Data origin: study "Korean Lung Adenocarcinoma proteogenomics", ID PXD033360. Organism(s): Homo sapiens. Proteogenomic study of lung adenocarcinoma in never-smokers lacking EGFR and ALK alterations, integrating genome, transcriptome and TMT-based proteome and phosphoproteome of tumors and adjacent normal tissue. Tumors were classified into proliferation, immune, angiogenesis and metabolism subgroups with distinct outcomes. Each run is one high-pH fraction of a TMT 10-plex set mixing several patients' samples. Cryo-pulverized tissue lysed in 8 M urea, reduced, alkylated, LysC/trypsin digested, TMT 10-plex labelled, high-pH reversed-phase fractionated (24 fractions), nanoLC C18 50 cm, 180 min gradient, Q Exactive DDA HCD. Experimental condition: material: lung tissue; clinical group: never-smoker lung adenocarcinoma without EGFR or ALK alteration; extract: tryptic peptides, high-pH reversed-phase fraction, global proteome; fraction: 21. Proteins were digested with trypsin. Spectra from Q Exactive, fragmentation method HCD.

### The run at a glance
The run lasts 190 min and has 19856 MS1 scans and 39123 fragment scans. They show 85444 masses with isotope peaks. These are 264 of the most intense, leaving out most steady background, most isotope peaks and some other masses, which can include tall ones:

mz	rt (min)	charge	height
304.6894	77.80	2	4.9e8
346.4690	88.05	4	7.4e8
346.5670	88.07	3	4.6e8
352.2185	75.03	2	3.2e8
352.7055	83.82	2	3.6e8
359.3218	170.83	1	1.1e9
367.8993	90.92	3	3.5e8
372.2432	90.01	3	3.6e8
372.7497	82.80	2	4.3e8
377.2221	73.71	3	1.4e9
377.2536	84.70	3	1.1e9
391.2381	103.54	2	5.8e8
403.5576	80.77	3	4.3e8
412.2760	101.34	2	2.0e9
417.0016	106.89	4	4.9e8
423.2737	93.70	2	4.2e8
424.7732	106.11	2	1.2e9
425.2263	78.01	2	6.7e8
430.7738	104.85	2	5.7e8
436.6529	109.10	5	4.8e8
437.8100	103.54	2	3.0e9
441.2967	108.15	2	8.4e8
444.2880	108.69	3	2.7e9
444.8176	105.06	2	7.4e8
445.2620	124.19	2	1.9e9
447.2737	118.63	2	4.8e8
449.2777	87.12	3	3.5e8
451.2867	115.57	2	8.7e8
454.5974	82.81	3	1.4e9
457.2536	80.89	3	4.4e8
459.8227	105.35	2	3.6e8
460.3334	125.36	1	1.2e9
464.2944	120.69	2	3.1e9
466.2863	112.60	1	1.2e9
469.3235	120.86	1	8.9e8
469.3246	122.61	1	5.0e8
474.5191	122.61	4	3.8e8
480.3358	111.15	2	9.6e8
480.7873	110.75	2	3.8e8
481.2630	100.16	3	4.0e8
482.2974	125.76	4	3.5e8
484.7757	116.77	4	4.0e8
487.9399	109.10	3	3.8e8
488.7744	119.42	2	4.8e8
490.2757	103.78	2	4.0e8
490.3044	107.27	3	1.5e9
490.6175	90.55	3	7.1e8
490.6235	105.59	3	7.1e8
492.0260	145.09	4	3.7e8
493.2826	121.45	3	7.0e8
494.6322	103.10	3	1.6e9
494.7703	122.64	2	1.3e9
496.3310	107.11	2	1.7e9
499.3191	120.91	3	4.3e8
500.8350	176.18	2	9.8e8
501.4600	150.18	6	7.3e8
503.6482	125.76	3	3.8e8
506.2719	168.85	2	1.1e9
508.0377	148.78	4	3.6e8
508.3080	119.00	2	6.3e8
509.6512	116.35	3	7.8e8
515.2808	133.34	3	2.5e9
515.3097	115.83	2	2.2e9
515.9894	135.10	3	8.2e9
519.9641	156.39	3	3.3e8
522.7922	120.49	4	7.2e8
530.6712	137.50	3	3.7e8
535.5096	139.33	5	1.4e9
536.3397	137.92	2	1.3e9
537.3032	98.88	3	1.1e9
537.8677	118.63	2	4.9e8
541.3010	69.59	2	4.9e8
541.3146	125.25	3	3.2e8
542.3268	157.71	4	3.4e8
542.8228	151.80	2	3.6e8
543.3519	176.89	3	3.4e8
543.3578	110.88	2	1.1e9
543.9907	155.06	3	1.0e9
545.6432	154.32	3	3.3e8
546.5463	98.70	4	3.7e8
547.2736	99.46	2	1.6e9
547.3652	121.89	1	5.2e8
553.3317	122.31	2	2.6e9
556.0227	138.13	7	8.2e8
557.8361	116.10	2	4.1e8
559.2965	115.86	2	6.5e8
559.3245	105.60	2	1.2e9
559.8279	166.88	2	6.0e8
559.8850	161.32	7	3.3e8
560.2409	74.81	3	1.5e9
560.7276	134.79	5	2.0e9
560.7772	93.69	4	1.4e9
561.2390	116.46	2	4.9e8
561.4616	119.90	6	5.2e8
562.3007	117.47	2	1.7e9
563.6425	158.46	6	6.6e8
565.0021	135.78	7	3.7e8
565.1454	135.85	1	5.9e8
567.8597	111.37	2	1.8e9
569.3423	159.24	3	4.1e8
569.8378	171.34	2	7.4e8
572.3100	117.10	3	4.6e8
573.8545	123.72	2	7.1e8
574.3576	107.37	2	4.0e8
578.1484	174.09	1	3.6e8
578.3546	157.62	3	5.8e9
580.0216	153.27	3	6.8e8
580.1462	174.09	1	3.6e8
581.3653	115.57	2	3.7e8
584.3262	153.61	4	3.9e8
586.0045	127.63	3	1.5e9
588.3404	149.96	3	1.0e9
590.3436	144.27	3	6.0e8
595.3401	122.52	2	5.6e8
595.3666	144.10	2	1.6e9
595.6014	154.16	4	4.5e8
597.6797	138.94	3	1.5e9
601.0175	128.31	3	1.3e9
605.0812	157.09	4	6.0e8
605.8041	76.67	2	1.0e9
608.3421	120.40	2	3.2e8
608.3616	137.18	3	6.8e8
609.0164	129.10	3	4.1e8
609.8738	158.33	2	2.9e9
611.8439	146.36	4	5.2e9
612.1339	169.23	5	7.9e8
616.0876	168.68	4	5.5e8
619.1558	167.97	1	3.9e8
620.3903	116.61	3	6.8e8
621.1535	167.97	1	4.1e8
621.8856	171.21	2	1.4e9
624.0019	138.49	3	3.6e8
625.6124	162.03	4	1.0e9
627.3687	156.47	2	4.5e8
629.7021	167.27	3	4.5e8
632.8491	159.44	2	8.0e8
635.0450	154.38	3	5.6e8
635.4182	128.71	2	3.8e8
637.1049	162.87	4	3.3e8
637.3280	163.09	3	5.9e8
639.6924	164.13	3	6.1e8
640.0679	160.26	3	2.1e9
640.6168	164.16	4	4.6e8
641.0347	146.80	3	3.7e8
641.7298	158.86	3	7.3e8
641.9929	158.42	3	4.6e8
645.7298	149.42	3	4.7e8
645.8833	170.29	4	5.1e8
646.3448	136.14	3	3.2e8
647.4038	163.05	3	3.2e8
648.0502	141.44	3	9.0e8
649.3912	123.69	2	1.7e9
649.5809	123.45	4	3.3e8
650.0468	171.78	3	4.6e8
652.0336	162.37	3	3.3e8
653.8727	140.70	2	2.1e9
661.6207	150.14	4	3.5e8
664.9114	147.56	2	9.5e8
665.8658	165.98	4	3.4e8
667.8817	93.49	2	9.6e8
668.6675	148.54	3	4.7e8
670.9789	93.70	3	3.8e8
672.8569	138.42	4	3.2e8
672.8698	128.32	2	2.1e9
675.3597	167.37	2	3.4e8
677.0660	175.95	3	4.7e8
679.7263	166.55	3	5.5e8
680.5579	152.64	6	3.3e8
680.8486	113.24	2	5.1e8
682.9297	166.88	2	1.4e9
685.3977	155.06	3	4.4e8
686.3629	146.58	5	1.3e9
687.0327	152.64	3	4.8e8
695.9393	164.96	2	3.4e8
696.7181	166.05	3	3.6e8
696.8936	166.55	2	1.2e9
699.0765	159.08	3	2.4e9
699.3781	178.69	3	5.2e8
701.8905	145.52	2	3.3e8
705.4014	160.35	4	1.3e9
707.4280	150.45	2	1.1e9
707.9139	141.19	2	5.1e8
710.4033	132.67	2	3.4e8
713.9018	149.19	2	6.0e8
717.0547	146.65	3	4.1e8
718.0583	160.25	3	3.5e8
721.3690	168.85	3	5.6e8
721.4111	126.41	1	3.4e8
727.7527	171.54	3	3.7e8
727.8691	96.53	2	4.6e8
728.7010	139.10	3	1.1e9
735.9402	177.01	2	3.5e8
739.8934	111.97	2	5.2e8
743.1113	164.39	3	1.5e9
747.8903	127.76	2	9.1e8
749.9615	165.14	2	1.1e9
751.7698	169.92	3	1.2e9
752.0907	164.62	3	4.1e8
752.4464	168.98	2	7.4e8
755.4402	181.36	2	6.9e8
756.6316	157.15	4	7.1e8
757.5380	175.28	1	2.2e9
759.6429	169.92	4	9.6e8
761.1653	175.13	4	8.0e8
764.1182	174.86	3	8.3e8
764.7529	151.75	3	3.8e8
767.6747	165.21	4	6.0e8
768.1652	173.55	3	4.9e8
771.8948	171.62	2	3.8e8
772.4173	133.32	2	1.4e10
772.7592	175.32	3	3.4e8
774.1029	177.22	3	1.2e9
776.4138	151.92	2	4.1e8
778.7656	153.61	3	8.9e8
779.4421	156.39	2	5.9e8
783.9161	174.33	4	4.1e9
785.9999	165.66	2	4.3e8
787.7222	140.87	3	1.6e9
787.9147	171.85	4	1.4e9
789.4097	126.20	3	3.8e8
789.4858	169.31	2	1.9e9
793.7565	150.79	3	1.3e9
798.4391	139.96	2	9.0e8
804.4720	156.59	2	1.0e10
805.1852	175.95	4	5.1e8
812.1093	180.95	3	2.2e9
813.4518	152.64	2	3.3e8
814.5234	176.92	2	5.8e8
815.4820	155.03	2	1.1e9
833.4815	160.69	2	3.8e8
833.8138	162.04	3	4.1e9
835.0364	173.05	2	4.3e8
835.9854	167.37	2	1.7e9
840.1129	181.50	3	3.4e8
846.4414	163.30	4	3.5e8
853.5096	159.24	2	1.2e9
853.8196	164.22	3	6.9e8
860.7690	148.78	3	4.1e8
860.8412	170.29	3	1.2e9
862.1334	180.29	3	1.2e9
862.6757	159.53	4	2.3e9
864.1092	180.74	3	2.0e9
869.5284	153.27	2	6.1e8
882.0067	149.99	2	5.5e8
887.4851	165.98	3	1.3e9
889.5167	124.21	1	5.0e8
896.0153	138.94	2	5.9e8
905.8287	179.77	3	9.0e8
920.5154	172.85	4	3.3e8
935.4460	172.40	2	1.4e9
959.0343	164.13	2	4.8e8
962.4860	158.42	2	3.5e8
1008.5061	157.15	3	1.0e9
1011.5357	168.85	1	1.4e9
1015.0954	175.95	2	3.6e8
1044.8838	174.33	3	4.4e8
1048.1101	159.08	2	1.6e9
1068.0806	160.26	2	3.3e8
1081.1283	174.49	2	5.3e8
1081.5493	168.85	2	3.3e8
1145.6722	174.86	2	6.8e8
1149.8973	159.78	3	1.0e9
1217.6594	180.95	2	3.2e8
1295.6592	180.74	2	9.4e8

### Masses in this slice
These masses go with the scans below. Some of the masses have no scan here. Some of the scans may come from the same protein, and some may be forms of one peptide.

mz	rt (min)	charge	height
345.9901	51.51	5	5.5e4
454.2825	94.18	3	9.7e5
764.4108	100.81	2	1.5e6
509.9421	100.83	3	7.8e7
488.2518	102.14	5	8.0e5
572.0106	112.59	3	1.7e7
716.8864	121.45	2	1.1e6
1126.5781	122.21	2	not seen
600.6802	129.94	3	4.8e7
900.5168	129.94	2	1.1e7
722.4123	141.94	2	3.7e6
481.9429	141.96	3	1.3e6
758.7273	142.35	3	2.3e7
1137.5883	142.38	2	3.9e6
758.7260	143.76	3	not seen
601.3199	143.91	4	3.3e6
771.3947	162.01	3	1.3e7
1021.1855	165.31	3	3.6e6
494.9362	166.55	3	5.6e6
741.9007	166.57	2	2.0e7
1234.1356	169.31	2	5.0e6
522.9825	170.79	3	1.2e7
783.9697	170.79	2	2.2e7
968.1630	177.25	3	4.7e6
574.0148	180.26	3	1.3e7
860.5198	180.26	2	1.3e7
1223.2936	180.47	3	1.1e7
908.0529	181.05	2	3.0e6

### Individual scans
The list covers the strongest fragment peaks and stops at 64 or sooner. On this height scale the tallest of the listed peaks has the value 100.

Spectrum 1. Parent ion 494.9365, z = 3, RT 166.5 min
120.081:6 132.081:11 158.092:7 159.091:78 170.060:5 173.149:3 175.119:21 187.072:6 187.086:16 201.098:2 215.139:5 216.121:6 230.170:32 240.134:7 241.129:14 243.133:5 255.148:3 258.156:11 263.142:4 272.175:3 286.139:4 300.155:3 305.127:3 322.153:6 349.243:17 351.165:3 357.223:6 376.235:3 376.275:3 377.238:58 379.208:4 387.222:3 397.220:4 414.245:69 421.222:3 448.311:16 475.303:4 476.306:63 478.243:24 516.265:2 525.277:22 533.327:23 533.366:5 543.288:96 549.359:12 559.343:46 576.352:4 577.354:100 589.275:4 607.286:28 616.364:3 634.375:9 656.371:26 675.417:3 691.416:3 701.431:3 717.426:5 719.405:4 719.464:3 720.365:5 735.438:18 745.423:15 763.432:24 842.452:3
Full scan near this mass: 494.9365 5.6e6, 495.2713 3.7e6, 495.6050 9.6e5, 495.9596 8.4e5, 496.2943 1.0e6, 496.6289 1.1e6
Match: (tmt)-FVTWIEGVM(ox)R 99%
Protein: Plasminogen (PLG, P00747)
Ions assigned:
175.119  y1
322.153  y2
421.222  y3
478.243  y4
607.286  y5
720.365  y6
377.238  b1
476.306  b2
577.354  b3
763.432  b4
158.092  y1-NH3
258.156  y2-CH4SO
305.127  y2-NH3
357.223  y3-CH4SO
414.245  y4-CH4SO
543.288  y5-CH4SO
589.275  y5-H2O
656.371  y6-CH4SO
842.452  y7-CH4SO
559.343  b3-H2O
745.423  b4-H2O
349.243  a1
448.311  a2
549.359  a3
735.438  a4
187.072  EG internal
215.139  IE-CO internal
243.133  IE internal
286.139  EGV internal
300.155  IEG internal
120.081  imm. F
159.091  imm. W
230.170  intact tag

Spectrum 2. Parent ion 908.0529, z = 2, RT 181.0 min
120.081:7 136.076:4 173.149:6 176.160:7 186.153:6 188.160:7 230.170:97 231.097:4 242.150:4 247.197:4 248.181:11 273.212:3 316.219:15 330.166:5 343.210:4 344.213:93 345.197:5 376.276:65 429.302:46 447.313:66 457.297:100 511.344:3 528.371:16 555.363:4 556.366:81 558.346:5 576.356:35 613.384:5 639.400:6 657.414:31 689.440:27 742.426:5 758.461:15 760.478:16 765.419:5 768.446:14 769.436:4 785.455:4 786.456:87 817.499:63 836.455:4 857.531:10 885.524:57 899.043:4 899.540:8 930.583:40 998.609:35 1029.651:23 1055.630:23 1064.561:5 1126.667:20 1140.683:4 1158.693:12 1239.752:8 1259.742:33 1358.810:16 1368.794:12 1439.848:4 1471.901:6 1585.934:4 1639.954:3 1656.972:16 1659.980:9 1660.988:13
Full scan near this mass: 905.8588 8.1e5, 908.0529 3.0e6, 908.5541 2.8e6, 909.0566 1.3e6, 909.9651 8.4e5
Match: (tmt)-NLVTEVLGALEAK(tmt) 99%
Protein: Receptor expression-enhancing protein 6 (REEP6, Q96HR9)
Ions assigned:
376.276  y1
447.313  y2
576.356  y3
689.440  y4
760.478  y5
817.499  y6
930.583  y7
1029.651  y8
1158.693  y9
1259.742  y10
1358.810  y11
1471.901  y12
344.213  b1
457.297  b2
556.366  b3
657.414  b4
786.456  b5
885.524  b6
998.609  b7
1055.630  b8
1126.667  b9
1239.752  b10
1368.794  b11
558.346  y3-H2O
1140.683  y9-H2O
639.400  b4-H2O
768.446  b5-H2O
769.436  b5-NH3
316.219  a1
429.302  a2
528.371  a3
758.461  a5
857.531  a6
899.043  p-H2O^2
899.540  p-NH3^2
231.097  TE internal
242.150  LGA internal
330.166  VTE internal
230.170  intact tag

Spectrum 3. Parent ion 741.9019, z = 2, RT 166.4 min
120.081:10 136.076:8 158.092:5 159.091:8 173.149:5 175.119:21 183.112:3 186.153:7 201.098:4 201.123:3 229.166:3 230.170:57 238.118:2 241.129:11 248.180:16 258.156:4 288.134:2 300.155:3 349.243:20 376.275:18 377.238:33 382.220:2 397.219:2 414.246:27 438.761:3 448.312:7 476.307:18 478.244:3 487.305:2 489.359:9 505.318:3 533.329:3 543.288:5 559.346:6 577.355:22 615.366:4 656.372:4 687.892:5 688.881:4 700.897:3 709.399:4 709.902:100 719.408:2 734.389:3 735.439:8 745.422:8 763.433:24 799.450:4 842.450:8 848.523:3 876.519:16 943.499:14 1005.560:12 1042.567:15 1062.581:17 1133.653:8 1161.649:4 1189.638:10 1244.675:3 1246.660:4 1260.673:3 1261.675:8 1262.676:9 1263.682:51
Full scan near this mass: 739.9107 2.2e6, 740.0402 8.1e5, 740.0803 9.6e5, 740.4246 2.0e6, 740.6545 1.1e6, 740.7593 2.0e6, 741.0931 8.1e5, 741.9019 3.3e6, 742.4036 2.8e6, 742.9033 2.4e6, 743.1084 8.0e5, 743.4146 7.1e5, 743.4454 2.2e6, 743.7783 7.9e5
The same neutral mass as scan 1, at another charge and at about the same time. Recurring here: that scan's b1, b2, b3, b4, y1 and y4.
Match: (tmt)-FVTWIEGVM(ox)R 99%
Protein: Plasminogen (PLG, P00747)
Ions assigned:
175.119  y1
478.244  y4
377.238  b1
476.307  b2
577.355  b3
763.433  b4
876.519  b5
1005.560  b6
1062.581  b7
1161.649  b8
158.092  y1-NH3
258.156  y2-CH4SO
414.246  y4-CH4SO
543.288  y5-CH4SO
656.372  y6-CH4SO
842.450  y7-CH4SO
943.499  y8-CH4SO
1042.567  y9-CH4SO
559.346  b3-H2O
745.422  b4-H2O
349.243  a1
448.312  a2
735.439  a4
848.523  a5
1133.653  a8
709.902  p-CH4SO^2
300.155  IEG internal
120.081  imm. F
159.091  imm. W
230.170  intact tag

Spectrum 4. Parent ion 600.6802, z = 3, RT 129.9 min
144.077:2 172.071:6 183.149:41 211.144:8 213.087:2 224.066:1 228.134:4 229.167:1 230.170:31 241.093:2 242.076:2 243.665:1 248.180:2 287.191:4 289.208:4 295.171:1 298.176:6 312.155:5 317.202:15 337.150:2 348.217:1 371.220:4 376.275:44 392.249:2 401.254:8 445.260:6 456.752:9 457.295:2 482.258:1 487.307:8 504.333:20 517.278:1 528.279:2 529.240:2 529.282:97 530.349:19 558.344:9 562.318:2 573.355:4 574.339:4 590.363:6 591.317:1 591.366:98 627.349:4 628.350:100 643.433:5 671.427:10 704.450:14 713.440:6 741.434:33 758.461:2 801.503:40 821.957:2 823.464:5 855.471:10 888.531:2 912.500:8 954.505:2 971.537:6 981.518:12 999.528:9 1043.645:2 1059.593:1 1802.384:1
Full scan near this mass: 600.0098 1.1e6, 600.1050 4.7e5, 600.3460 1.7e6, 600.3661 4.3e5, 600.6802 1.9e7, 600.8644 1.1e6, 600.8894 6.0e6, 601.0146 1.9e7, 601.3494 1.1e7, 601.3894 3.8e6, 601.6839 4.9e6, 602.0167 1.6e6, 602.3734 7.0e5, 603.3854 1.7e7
Match: (tmt)-SPDVINGSPISQK(tmt) 99%
Protein: Complement factor H (CFH, P08603)
Ions assigned:
376.275  y1
504.333  y2
591.366  y3
704.450  y4
801.503  y5
401.254  y5^2
888.531  y6
1059.593  y8
317.202  b1
529.282  b3
628.350  b4
741.434  b5
855.471  b6
912.500  b7
999.528  b8
487.307  y2-NH3
573.355  y3-H2O
574.339  y3-NH3
392.249  y5-H2O^2
981.518  b8-H2O
289.208  a1
713.440  a5
971.537  a8
144.077  NG-CO internal
172.071  NG internal
183.149  PI-CO internal
211.144  PI internal
213.087  PD internal
228.134  IN internal
298.176  SPI internal
312.155  PDV internal
230.170  intact tag

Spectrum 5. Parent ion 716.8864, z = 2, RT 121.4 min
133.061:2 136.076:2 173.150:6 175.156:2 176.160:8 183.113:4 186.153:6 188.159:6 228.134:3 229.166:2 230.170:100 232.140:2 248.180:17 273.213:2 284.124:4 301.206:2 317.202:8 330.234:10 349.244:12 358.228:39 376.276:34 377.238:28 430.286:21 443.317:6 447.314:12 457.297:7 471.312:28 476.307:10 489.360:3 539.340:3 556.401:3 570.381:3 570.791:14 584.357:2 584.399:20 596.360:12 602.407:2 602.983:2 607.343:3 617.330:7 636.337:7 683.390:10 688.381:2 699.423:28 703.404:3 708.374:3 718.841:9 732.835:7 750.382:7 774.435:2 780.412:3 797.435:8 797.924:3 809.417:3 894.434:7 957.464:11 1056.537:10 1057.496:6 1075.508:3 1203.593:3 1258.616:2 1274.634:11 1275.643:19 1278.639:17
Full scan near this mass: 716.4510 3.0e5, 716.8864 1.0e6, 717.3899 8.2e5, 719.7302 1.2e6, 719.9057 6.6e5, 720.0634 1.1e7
Match: (tmt)-FVC(cam)NSGYK(tmt) 99%
Protein: Complement factor H (CFH, P08603)
Ions assigned:
376.276  y1
539.340  y2
596.360  y3
683.390  y4
797.435  y5
957.464  y6
1056.537  y7
377.238  b1
476.307  b2
636.337  b3
750.382  b4
894.434  b6
1057.496  b7
780.412  y5-NH3
349.244  a1
708.374  p-NH3^2
136.076  imm. Y
230.170  intact tag

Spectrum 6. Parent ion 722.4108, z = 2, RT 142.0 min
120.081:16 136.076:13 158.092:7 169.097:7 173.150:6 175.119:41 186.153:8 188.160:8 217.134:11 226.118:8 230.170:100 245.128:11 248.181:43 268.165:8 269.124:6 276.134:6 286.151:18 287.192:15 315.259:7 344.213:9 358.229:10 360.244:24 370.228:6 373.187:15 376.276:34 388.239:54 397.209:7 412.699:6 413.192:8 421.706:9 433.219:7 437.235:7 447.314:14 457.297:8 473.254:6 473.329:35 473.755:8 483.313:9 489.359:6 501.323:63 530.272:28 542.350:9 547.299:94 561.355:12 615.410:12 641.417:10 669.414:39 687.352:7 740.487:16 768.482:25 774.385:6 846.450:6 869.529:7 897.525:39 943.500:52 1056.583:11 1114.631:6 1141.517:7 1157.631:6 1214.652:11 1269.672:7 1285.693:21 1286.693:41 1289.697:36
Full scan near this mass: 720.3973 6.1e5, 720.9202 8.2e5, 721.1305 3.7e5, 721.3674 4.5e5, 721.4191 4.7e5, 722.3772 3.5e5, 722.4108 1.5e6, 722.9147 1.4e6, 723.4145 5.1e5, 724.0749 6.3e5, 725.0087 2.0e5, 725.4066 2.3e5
Match: (tmt)-GTLPAVEPFQR 99%
Protein: DNA-directed RNA polymerases I and III subunit RPAC2 (POLR1D, P0DPB6)
Ions assigned:
175.119  y1
547.299  y4
846.450  y7
943.500  y8
1056.583  y9
1157.631  y10
287.192  b1
388.239  b2
501.323  b3
669.414  b5
768.482  b6
897.525  b7
158.092  y1-NH3
286.151  y2-NH3
433.219  y3-NH3
530.272  y4-NH3
370.228  b2-H2O
483.313  b3-H2O
360.244  a2
473.329  a3
641.417  a5
740.487  a6
869.529  a7
169.097  PA internal
217.134  PF-CO internal
245.128  PF internal
268.165  PAV internal
276.134  FQ internal
373.187  PFQ internal
397.209  PAVE internal
120.081  imm. F
230.170  intact tag

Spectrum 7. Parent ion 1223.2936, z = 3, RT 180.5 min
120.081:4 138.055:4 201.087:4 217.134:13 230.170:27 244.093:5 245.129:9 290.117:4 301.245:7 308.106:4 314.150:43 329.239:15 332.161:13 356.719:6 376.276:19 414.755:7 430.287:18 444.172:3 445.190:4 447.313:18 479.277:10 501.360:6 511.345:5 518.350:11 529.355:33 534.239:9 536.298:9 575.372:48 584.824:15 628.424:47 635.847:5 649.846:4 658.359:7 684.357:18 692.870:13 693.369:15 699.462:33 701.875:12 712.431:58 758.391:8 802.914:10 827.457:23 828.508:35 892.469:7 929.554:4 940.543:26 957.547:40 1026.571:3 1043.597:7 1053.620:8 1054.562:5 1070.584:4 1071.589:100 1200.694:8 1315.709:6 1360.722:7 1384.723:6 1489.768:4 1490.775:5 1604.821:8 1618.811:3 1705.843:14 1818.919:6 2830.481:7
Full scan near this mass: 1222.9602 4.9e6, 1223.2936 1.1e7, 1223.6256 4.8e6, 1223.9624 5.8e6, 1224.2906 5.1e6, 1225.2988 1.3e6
Match: unknown

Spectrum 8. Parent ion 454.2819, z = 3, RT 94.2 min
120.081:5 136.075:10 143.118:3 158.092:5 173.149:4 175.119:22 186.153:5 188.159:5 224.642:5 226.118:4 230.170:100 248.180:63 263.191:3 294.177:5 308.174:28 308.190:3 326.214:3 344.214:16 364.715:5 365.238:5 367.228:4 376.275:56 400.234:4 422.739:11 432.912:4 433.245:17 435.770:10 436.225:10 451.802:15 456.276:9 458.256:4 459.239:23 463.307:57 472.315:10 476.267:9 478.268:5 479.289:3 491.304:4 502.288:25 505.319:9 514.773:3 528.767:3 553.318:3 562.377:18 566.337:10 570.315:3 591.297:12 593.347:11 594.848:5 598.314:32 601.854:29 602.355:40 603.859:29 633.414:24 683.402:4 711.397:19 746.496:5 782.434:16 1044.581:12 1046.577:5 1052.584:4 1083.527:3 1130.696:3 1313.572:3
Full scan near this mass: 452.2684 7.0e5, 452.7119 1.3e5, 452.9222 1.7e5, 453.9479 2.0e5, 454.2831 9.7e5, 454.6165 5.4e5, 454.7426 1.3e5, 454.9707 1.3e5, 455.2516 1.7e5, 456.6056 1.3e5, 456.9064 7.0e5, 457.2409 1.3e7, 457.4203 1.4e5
Match: (tmt)-NDRLAVSK(tmt) 99%
Protein: Coatomer subunit gamma-2 (COPG2, Q9UBF2)
Ions assigned:
376.275  y1
463.307  y2
562.377  y3
633.414  y4
746.496  y5
451.802  y6^2
344.214  b1
459.239  b2
308.174  b3^2
364.715  b4^2
400.234  b5^2
365.238  y5-NH3^2
598.314  b3-NH3
711.397  b4-NH3
782.434  b5-NH3
230.170  intact tag

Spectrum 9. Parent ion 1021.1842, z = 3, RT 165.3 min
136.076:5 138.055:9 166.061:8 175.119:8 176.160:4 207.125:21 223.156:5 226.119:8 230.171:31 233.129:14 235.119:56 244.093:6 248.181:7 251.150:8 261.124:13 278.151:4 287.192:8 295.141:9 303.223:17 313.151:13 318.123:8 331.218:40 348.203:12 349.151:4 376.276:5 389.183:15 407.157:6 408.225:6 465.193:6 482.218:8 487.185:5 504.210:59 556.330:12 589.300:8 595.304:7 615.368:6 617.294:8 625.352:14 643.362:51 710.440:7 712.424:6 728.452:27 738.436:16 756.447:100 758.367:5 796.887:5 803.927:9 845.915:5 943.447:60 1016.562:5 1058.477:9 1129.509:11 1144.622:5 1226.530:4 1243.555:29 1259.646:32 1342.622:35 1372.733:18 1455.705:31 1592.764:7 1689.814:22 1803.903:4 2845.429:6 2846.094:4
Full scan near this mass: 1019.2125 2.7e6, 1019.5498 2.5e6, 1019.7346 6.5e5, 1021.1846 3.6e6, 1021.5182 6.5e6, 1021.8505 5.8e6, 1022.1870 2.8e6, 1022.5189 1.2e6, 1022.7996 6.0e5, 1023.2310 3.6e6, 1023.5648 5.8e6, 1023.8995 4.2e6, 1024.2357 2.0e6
Match: (tmt)-TPQSIPYQDLPHLVNADGQYLFC(cam)R 99%
Protein: Monoglyceride lipase (MGLL, Q99685)
Ions assigned:
175.119  y1
482.218  y3
595.304  y4
758.367  y5
943.447  y7
1058.477  y8
1129.509  y9
1243.555  y10
1342.622  y11
1455.705  y12
1592.764  y13
796.887  y13^2
1689.814  y14
331.218  b1
556.330  b3
643.362  b4
756.447  b5
1016.562  b7
1144.622  b8
1259.646  b9
1372.733  b10
803.927  b12^2
318.123  y2-NH3
465.193  y3-NH3
1226.530  y10-NH3
625.352  b4-H2O
738.436  b5-H2O
303.223  a1
615.368  a4
728.452  a5
207.125  PH-CO internal
223.156  HL-CO internal
226.119  PQ internal
233.129  PY-CO internal
235.119  PH internal
244.093  QD internal
251.150  HL internal
261.124  PY internal
295.141  PQS-H2O internal
313.151  PQS internal
348.203  LPH internal
349.151  GQY internal
389.183  PYQ internal
407.157  YQD internal
504.210  PYQD internal
617.294  PYQDL internal
136.076  imm. Y
230.171  intact tag

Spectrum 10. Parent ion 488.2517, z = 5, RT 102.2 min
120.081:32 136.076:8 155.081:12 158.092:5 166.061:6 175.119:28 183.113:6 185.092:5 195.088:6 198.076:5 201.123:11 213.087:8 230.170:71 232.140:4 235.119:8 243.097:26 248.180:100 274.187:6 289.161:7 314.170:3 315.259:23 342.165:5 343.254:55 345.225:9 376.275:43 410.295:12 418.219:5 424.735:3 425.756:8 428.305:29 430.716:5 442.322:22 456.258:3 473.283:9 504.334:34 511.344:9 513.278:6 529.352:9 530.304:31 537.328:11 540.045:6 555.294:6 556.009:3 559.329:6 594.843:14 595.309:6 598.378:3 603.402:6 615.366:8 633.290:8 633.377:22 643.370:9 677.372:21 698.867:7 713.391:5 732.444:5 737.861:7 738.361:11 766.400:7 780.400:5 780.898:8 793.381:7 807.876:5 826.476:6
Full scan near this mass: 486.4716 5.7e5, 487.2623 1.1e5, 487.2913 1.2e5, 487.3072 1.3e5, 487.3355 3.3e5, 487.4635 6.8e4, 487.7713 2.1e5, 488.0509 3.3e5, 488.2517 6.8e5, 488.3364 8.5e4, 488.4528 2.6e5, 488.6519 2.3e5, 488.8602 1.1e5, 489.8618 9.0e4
Match: (tmt)-IVSSAM(ox)EPDREYHFGQAVR 90%
Protein: Complement factor H (CFH, P08603)
Ions assigned:
175.119  y1
274.187  y2
345.225  y3
473.283  y4
530.304  y5
677.372  y6
737.861  y12^2
343.254  b1
442.322  b2
529.352  b3
158.092  y1-NH3
456.258  y4-NH3
513.278  y5-NH3
793.381  y13-H2O^2
511.344  b3-H2O
598.378  b4-H2O
315.259  a1
120.081  imm. F
136.076  imm. Y
230.170  intact tag
738.361  y12^2+i

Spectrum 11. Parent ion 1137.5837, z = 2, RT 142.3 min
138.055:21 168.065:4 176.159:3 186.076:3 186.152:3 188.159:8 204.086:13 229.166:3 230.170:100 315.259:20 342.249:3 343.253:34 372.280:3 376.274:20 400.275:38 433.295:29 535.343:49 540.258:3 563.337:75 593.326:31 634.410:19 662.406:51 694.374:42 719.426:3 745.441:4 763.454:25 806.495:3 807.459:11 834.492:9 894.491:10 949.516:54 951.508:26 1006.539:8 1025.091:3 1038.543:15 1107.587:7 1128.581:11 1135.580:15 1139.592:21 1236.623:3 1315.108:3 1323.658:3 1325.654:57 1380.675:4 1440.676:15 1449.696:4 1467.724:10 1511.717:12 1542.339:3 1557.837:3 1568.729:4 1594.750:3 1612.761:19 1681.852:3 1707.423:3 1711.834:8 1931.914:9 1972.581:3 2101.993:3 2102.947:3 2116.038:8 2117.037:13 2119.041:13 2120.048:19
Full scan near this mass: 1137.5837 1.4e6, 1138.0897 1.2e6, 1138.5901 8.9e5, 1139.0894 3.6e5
Match: (tmt)-LGYVTADGETSGSITC(cam)GK(tmt) 99%
Protein: Complement factor H (CFH, P08603)
Ions assigned:
376.274  y1
433.295  y2
593.326  y3
694.374  y4
807.459  y5
894.491  y6
951.508  y7
1038.543  y8
1139.592  y9
1325.654  y11
1440.676  y12
1511.717  y13
1612.761  y14
1711.834  y15
1931.914  y17
343.253  b1
400.275  b2
563.337  b3
662.406  b4
763.454  b5
834.492  b6
949.516  b7
1006.539  b8
1135.580  b9
1236.623  b10
1323.658  b11
1380.675  b12
1467.724  b13
1681.852  b15
1594.750  y14-H2O
745.441  b5-H2O
1449.696  b13-H2O
315.259  a1
372.280  a2
535.343  a3
634.410  a4
806.495  a6
1107.587  a9
1128.581  p-H2O^2
230.170  intact tag

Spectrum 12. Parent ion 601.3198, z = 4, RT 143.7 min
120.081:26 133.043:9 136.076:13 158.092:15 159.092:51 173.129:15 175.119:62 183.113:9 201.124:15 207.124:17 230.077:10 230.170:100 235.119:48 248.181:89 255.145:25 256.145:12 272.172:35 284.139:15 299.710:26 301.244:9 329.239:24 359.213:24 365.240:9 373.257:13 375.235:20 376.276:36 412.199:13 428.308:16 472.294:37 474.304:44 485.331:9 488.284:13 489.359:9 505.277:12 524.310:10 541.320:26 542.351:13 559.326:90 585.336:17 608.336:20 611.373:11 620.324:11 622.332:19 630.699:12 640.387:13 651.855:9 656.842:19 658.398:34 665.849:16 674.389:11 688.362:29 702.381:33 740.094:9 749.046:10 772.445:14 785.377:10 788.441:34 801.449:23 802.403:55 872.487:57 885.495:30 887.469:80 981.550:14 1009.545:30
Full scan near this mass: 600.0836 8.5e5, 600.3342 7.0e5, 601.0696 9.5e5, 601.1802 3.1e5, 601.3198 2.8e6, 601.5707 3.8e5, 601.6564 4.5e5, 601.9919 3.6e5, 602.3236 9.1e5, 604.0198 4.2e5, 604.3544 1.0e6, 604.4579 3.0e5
Match: (tmt)-VVGGC(cam)VAHPHSWPWQVSLR selected as M+1 99%
Protein: Plasminogen (PLG, P00747)
Ions assigned:
175.119  y1
375.235  y3
474.304  y4
788.441  y6
885.495  y7
329.239  b1
428.308  b2
485.331  b3
542.351  b4
702.381  b5
801.449  b6
872.487  b7
1009.545  b8
505.277  b8^2
622.332  b10^2
665.849  b11^2
158.092  y1-NH3
585.336  y5-NH3
656.842  b11-H2O^2
301.244  a1
674.389  a5
981.550  a8
412.199  PWQ internal
133.043  imm. C(cam)
159.092  imm. W
230.170  intact tag

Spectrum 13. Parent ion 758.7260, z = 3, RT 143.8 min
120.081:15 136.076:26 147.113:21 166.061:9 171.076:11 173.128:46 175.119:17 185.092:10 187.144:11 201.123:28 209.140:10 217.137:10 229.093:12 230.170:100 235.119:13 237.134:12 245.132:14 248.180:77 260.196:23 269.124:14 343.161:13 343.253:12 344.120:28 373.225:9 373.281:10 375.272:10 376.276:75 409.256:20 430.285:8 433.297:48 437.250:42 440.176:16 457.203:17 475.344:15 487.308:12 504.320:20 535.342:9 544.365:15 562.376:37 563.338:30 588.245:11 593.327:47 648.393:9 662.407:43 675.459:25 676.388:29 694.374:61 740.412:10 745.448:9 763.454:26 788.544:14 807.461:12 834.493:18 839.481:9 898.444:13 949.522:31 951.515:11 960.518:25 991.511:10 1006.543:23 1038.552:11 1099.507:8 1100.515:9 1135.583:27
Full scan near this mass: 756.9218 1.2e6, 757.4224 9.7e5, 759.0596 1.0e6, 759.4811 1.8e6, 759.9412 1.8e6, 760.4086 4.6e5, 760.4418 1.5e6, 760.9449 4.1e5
The same neutral mass as scan 11, in a different charge state. The peaks in common include scan 11's b9, y1, y2, y3, y4, y5, y7 and y8.
Match: (tmt)-LGYVTADGETSGSITC(cam)GK(tmt) 99%
Protein: Complement factor H (CFH, P08603)
Ions assigned:
376.276  y1
433.297  y2
593.327  y3
694.374  y4
807.461  y5
951.515  y7
1038.552  y8
343.253  b1
563.338  b3
662.407  b4
763.454  b5
834.493  b6
949.522  b7
1006.543  b8
1135.583  b9
745.448  b5-H2O
535.342  a3
136.076  imm. Y
230.170  intact tag

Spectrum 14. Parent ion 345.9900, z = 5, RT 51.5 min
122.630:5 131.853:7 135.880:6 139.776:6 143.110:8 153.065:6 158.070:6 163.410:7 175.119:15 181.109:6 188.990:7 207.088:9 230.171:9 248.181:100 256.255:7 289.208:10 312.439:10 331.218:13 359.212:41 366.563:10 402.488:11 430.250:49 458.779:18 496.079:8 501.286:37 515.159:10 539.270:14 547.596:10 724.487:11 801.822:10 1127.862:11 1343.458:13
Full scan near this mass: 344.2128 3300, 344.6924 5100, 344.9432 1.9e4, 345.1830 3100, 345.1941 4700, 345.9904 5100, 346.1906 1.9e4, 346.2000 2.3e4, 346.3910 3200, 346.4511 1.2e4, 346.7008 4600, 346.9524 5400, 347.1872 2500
Match: unknown

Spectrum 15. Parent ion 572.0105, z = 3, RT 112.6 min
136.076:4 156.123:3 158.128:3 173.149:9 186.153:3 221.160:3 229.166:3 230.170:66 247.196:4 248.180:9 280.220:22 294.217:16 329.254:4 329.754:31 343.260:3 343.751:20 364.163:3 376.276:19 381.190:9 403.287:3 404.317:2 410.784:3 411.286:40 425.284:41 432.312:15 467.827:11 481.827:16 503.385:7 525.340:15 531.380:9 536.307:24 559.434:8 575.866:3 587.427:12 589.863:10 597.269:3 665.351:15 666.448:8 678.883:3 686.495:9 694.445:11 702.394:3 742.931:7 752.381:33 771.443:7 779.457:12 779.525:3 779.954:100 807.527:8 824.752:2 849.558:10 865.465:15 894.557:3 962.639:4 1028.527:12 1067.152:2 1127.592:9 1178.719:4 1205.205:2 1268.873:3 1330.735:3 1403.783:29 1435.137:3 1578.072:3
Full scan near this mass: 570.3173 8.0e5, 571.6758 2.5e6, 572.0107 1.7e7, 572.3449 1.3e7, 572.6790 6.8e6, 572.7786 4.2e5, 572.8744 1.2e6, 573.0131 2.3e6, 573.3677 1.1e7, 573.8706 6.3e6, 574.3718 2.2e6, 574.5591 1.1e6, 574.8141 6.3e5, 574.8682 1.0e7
Match: (tmt)-K(tmt)VYLSEC(cam)K(tmt) 99%
Protein: Plasminogen (PLG, P00747)
Ions assigned:
376.276  y1
536.307  y2
665.351  y3
752.381  y4
865.465  y5
1028.527  y6
1127.592  y7
587.427  b1
294.217  b1^2
686.495  b2
343.751  b2^2
849.558  b3
425.284  b3^2
962.639  b4
481.827  b4^2
525.340  b5^2
1178.719  b6
589.863  b6^2
559.434  a1
136.076  imm. Y
230.170  intact tag

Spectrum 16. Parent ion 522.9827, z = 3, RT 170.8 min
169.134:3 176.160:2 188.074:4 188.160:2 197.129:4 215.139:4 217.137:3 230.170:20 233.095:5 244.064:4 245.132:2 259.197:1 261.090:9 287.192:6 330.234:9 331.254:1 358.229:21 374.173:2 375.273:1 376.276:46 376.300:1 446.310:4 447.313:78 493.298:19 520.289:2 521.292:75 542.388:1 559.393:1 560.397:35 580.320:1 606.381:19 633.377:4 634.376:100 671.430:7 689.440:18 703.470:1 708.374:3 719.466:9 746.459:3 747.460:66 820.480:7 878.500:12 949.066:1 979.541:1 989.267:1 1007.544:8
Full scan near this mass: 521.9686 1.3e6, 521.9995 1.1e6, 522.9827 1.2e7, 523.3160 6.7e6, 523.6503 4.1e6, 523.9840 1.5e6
Match: (tmt)-GAYLLMELAK(tmt) 99%
Protein: Monoglyceride lipase (MGLL, Q99685)
Ions assigned:
376.276  y1
447.313  y2
560.397  y3
689.440  y4
820.480  y5
287.192  b1
358.229  b2
521.292  b3
634.376  b4
747.460  b5
878.500  b6
1007.544  b7
542.388  y3-H2O
671.430  y4-H2O
259.197  a1
330.234  a2
493.298  a3
606.381  a4
719.466  a5
217.137  LM-CO internal
233.095  ME-CO internal
245.132  LM internal
261.090  ME internal
374.173  LME internal
230.170  intact tag

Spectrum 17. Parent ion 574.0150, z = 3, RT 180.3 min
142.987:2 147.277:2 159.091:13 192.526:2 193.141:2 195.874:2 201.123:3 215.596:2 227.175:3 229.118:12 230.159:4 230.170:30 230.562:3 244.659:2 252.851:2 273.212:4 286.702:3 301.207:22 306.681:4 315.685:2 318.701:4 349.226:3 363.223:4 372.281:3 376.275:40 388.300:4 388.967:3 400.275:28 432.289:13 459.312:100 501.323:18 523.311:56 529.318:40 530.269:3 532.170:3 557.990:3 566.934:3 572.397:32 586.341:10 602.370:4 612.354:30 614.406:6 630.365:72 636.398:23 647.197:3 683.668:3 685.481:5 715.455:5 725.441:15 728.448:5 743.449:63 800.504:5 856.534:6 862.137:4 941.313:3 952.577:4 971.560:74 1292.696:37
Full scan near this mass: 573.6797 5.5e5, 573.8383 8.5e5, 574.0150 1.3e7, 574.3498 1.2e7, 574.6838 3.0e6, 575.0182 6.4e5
Match: (tmt)-AVETLLDLIM(ox)K(tmt) 99%
Protein: Ras-related protein Rab-27B (RAB27B, O00194)
Ions assigned:
376.275  y1
523.311  y2
636.398  y3
318.701  y3^2
301.207  b1
400.275  b2
529.318  b3
630.365  b4
743.449  b5
856.534  b6
971.560  b7
459.312  y2-CH4SO
572.397  y3-CH4SO
286.702  y3-CH4SO^2
685.481  y4-CH4SO
800.504  y5-CH4SO
612.354  b4-H2O
725.441  b5-H2O
273.212  a1
372.281  a2
501.323  a3
602.370  a4
715.455  a5
201.123  VE-CO internal
227.175  LL internal
229.118  VE internal
230.170  intact tag

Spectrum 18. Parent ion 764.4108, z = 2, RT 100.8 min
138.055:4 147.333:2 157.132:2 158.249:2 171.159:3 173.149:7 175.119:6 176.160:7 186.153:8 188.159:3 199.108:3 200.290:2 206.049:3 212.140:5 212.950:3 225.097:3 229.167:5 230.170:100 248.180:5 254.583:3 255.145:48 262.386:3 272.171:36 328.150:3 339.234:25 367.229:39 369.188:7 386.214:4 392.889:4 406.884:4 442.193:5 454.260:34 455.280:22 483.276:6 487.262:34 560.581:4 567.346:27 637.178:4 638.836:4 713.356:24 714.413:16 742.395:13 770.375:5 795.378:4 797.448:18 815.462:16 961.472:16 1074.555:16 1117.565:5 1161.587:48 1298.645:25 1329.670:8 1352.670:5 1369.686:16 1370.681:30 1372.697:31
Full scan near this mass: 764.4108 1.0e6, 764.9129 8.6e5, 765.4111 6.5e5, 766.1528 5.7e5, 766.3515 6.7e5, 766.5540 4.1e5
Match: (tmt)-HSIFTPETNPR 99%
Protein: Plasminogen (PLG, P00747)
Ions assigned:
175.119  y1
272.171  y2
386.214  y3
487.262  y4
713.356  y6
961.472  y8
1074.555  y9
1161.587  y10
367.229  b1
454.260  b2
567.346  b3
714.413  b4
815.462  b5
255.145  y2-NH3
369.188  y3-NH3
797.448  b5-H2O
339.234  a1
199.108  TP internal
328.150  TPE internal
442.193  PETN internal
230.170  intact tag

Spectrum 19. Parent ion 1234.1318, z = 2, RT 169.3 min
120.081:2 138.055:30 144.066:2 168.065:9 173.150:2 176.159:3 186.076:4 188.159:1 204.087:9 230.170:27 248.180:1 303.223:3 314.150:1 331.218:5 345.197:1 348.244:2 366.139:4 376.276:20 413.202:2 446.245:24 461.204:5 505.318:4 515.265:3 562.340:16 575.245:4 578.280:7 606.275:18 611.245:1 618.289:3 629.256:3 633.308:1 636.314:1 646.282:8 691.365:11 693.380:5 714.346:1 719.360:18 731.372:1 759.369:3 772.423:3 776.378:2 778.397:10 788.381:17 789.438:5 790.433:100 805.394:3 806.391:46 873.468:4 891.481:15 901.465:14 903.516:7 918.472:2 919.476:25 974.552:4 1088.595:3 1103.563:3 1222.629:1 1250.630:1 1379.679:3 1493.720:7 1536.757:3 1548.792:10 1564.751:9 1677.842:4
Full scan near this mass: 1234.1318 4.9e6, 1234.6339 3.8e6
Match: (tmt)-TDC(cam)LSLPSFENAIPMGEK(tmt) 99%
Protein: Complement factor H (CFH, P08603)
Ions assigned:
376.276  y1
505.318  y2
562.340  y3
693.380  y4
790.433  y5
903.516  y6
974.552  y7
1088.595  y8
1548.792  y12
331.218  b1
446.245  b2
606.275  b3
719.360  b4
806.391  b5
919.476  b6
1103.563  b8
1250.630  b9
1379.679  b10
1493.720  b11
1564.751  b12
1677.842  b13
772.423  y5-H2O
788.381  b5-H2O
901.465  b6-H2O
303.223  a1
578.280  a3
691.365  a4
778.397  a5
891.481  a6
1222.629  a9
1536.757  a12
461.204  PSFE internal
575.245  PSFEN internal
646.282  PSFENA internal
120.081  imm. F
230.170  intact tag

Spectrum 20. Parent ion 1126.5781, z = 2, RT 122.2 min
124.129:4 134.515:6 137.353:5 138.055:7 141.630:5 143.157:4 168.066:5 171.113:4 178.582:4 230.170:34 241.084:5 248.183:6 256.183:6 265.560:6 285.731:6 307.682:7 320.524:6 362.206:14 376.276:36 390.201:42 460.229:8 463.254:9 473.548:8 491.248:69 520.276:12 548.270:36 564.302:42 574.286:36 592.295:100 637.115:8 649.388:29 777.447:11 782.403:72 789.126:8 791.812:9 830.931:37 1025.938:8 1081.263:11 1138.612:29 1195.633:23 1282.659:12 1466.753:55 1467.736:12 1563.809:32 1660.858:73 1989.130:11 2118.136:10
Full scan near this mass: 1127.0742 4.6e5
Match: (tmt)-C(cam)TTPPPSSGPTYQC(cam)LK(tmt) 99%
Protein: Plasminogen (PLG, P00747)
Ions assigned:
376.276  y1
649.388  y3
777.447  y4
1138.612  y7
1195.633  y8
1282.659  y9
1466.753  y11
1563.809  y12
782.403  y12^2
1660.858  y13
830.931  y13^2
390.201  b1
491.248  b2
592.295  b3
574.286  b3-H2O
362.206  a1
463.254  a2
564.302  a3
230.170  intact tag

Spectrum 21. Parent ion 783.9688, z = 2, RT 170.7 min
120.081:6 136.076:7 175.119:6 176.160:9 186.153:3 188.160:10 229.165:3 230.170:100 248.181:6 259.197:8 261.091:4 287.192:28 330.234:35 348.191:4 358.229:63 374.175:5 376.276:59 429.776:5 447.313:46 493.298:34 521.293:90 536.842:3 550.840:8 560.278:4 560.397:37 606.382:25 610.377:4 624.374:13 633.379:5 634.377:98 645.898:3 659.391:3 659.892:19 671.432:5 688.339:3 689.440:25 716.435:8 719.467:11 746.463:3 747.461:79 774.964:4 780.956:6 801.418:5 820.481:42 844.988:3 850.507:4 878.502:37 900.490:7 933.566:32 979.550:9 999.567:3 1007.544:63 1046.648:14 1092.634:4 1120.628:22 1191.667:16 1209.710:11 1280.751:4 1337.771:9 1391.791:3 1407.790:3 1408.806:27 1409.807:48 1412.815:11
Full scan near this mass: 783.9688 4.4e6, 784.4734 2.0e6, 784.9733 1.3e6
The same neutral mass as scan 16, in a different charge state and at about the same time. The peaks in common include scan 16's b5, b6, b7, y1, y2, y3, y4 and y5.
Match: (tmt)-GAYLLMELAK(tmt) 99%
Protein: Monoglyceride lipase (MGLL, Q99685)
Ions assigned:
376.276  y1
447.313  y2
560.397  y3
689.440  y4
820.481  y5
933.566  y6
1046.648  y7
1209.710  y8
1280.751  y9
287.192  b1
358.229  b2
521.293  b3
634.377  b4
747.461  b5
878.502  b6
1007.544  b7
1120.628  b8
1191.667  b9
671.432  y4-H2O
259.197  a1
330.234  a2
493.298  a3
606.382  a4
719.467  a5
850.507  a6
979.550  a7
1092.634  a8
774.964  p-H2O^2
261.091  ME internal
348.191  AYL internal
374.175  LME internal
136.076  imm. Y
230.170  intact tag

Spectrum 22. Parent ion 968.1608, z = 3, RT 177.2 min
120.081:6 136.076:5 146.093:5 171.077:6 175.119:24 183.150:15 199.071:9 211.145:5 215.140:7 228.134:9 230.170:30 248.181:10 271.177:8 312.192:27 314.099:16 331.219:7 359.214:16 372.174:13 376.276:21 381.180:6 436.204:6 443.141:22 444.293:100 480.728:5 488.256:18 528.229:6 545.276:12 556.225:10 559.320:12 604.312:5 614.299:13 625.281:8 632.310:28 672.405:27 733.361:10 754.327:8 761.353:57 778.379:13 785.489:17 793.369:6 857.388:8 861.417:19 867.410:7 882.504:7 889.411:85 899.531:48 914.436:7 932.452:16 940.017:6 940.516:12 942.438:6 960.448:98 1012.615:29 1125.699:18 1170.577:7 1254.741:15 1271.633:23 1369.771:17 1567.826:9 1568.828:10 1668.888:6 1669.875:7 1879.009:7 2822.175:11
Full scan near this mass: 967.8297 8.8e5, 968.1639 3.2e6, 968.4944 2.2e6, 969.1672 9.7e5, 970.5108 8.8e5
Match: (tmt)-EEGSEQAPLM(ox)SEDELINIIDGVLR 99%
Protein: Multiple coagulation factor deficiency protein 2 (MCFD2, Q8NI22)
Ions assigned:
175.119  y1
444.293  y4
559.320  y5
672.405  y6
785.489  y7
899.531  y8
1012.615  y9
1125.699  y10
1254.741  y11
1369.771  y12
359.214  b1
488.256  b2
545.276  b3
632.310  b4
761.353  b5
889.411  b6
960.448  b7
1170.577  b9
271.177  y2-NH3
882.504  y8-NH3
1567.826  y14-H2O
1568.828  y14-NH3
1668.888  y15-CH4SO
1879.009  y17-CH4SO
614.299  b4-H2O
942.438  b7-H2O
331.219  a1
604.312  a4
733.361  a5
861.417  a6
932.452  a7
183.150  PL-CO internal
211.145  PL internal
228.134  IN internal
230.170  intact tag

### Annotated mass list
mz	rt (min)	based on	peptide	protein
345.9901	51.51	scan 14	unknown	-
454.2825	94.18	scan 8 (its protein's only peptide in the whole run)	(tmt)-NDRLAVSK(tmt)	COPG2 (rests on one peptide)
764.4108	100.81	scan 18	(tmt)-HSIFTPETNPR	PLG
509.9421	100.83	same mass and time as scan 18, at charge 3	(tmt)-HSIFTPETNPR	PLG
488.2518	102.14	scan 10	(tmt)-IVSSAM(ox)EPDREYHFGQAVR	CFH
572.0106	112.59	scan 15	(tmt)-K(tmt)VYLSEC(cam)K(tmt)	PLG
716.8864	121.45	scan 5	(tmt)-FVC(cam)NSGYK(tmt)	CFH
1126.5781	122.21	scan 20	(tmt)-C(cam)TTPPPSSGPTYQC(cam)LK(tmt)	PLG
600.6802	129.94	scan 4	(tmt)-SPDVINGSPISQK(tmt)	CFH
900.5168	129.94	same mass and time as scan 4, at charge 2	(tmt)-SPDVINGSPISQK(tmt)	CFH
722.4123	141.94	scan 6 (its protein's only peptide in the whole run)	(tmt)-GTLPAVEPFQR	POLR1D (rests on one peptide)
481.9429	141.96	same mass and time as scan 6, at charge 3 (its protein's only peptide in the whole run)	(tmt)-GTLPAVEPFQR	POLR1D (rests on one peptide)
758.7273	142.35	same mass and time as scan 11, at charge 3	(tmt)-LGYVTADGETSGSITC(cam)GK(tmt)	CFH
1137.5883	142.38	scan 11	(tmt)-LGYVTADGETSGSITC(cam)GK(tmt)	CFH
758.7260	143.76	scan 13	(tmt)-LGYVTADGETSGSITC(cam)GK(tmt)	CFH
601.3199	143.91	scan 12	(tmt)-VVGGC(cam)VAHPHSWPWQVSLR selected as M+1	PLG
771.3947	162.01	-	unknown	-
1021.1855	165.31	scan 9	(tmt)-TPQSIPYQDLPHLVNADGQYLFC(cam)R	MGLL
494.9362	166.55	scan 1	(tmt)-FVTWIEGVM(ox)R	PLG
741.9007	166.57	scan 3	(tmt)-FVTWIEGVM(ox)R	PLG
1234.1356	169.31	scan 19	(tmt)-TDC(cam)LSLPSFENAIPMGEK(tmt)	CFH
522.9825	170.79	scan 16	(tmt)-GAYLLMELAK(tmt)	MGLL
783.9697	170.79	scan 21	(tmt)-GAYLLMELAK(tmt)	MGLL
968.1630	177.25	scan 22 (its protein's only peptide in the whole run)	(tmt)-EEGSEQAPLM(ox)SEDELINIIDGVLR	MCFD2 (rests on one peptide)
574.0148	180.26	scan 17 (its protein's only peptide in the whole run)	(tmt)-AVETLLDLIM(ox)K(tmt)	RAB27B (rests on one peptide)
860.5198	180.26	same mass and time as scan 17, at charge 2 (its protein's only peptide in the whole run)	(tmt)-AVETLLDLIM(ox)K(tmt)	RAB27B (rests on one peptide)
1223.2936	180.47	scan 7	unknown	-
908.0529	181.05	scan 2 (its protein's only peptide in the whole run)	(tmt)-NLVTEVLGALEAK(tmt)	REEP6 (rests on one peptide)

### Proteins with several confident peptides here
- Scans 1, 3, 12, 15, 18 and 20: 5 peptides of Plasminogen (PLG, P00747). These scans cover residues 97-104, 262-277, 513-523, 581-599 and 799-808 of its 810 residues.
- Scans 4, 5, 10, 11, 13 and 19: 5 peptides of Complement factor H (CFH, P08603). These scans cover residues 157-183, 212-224, 479-496 and 987-1004 of its 1231 residues.
- Scans 9, 16 and 21: 2 peptides of Monoglyceride lipase (MGLL, Q99685). These scans cover residues 10-33 and 246-255 of its 303 residues.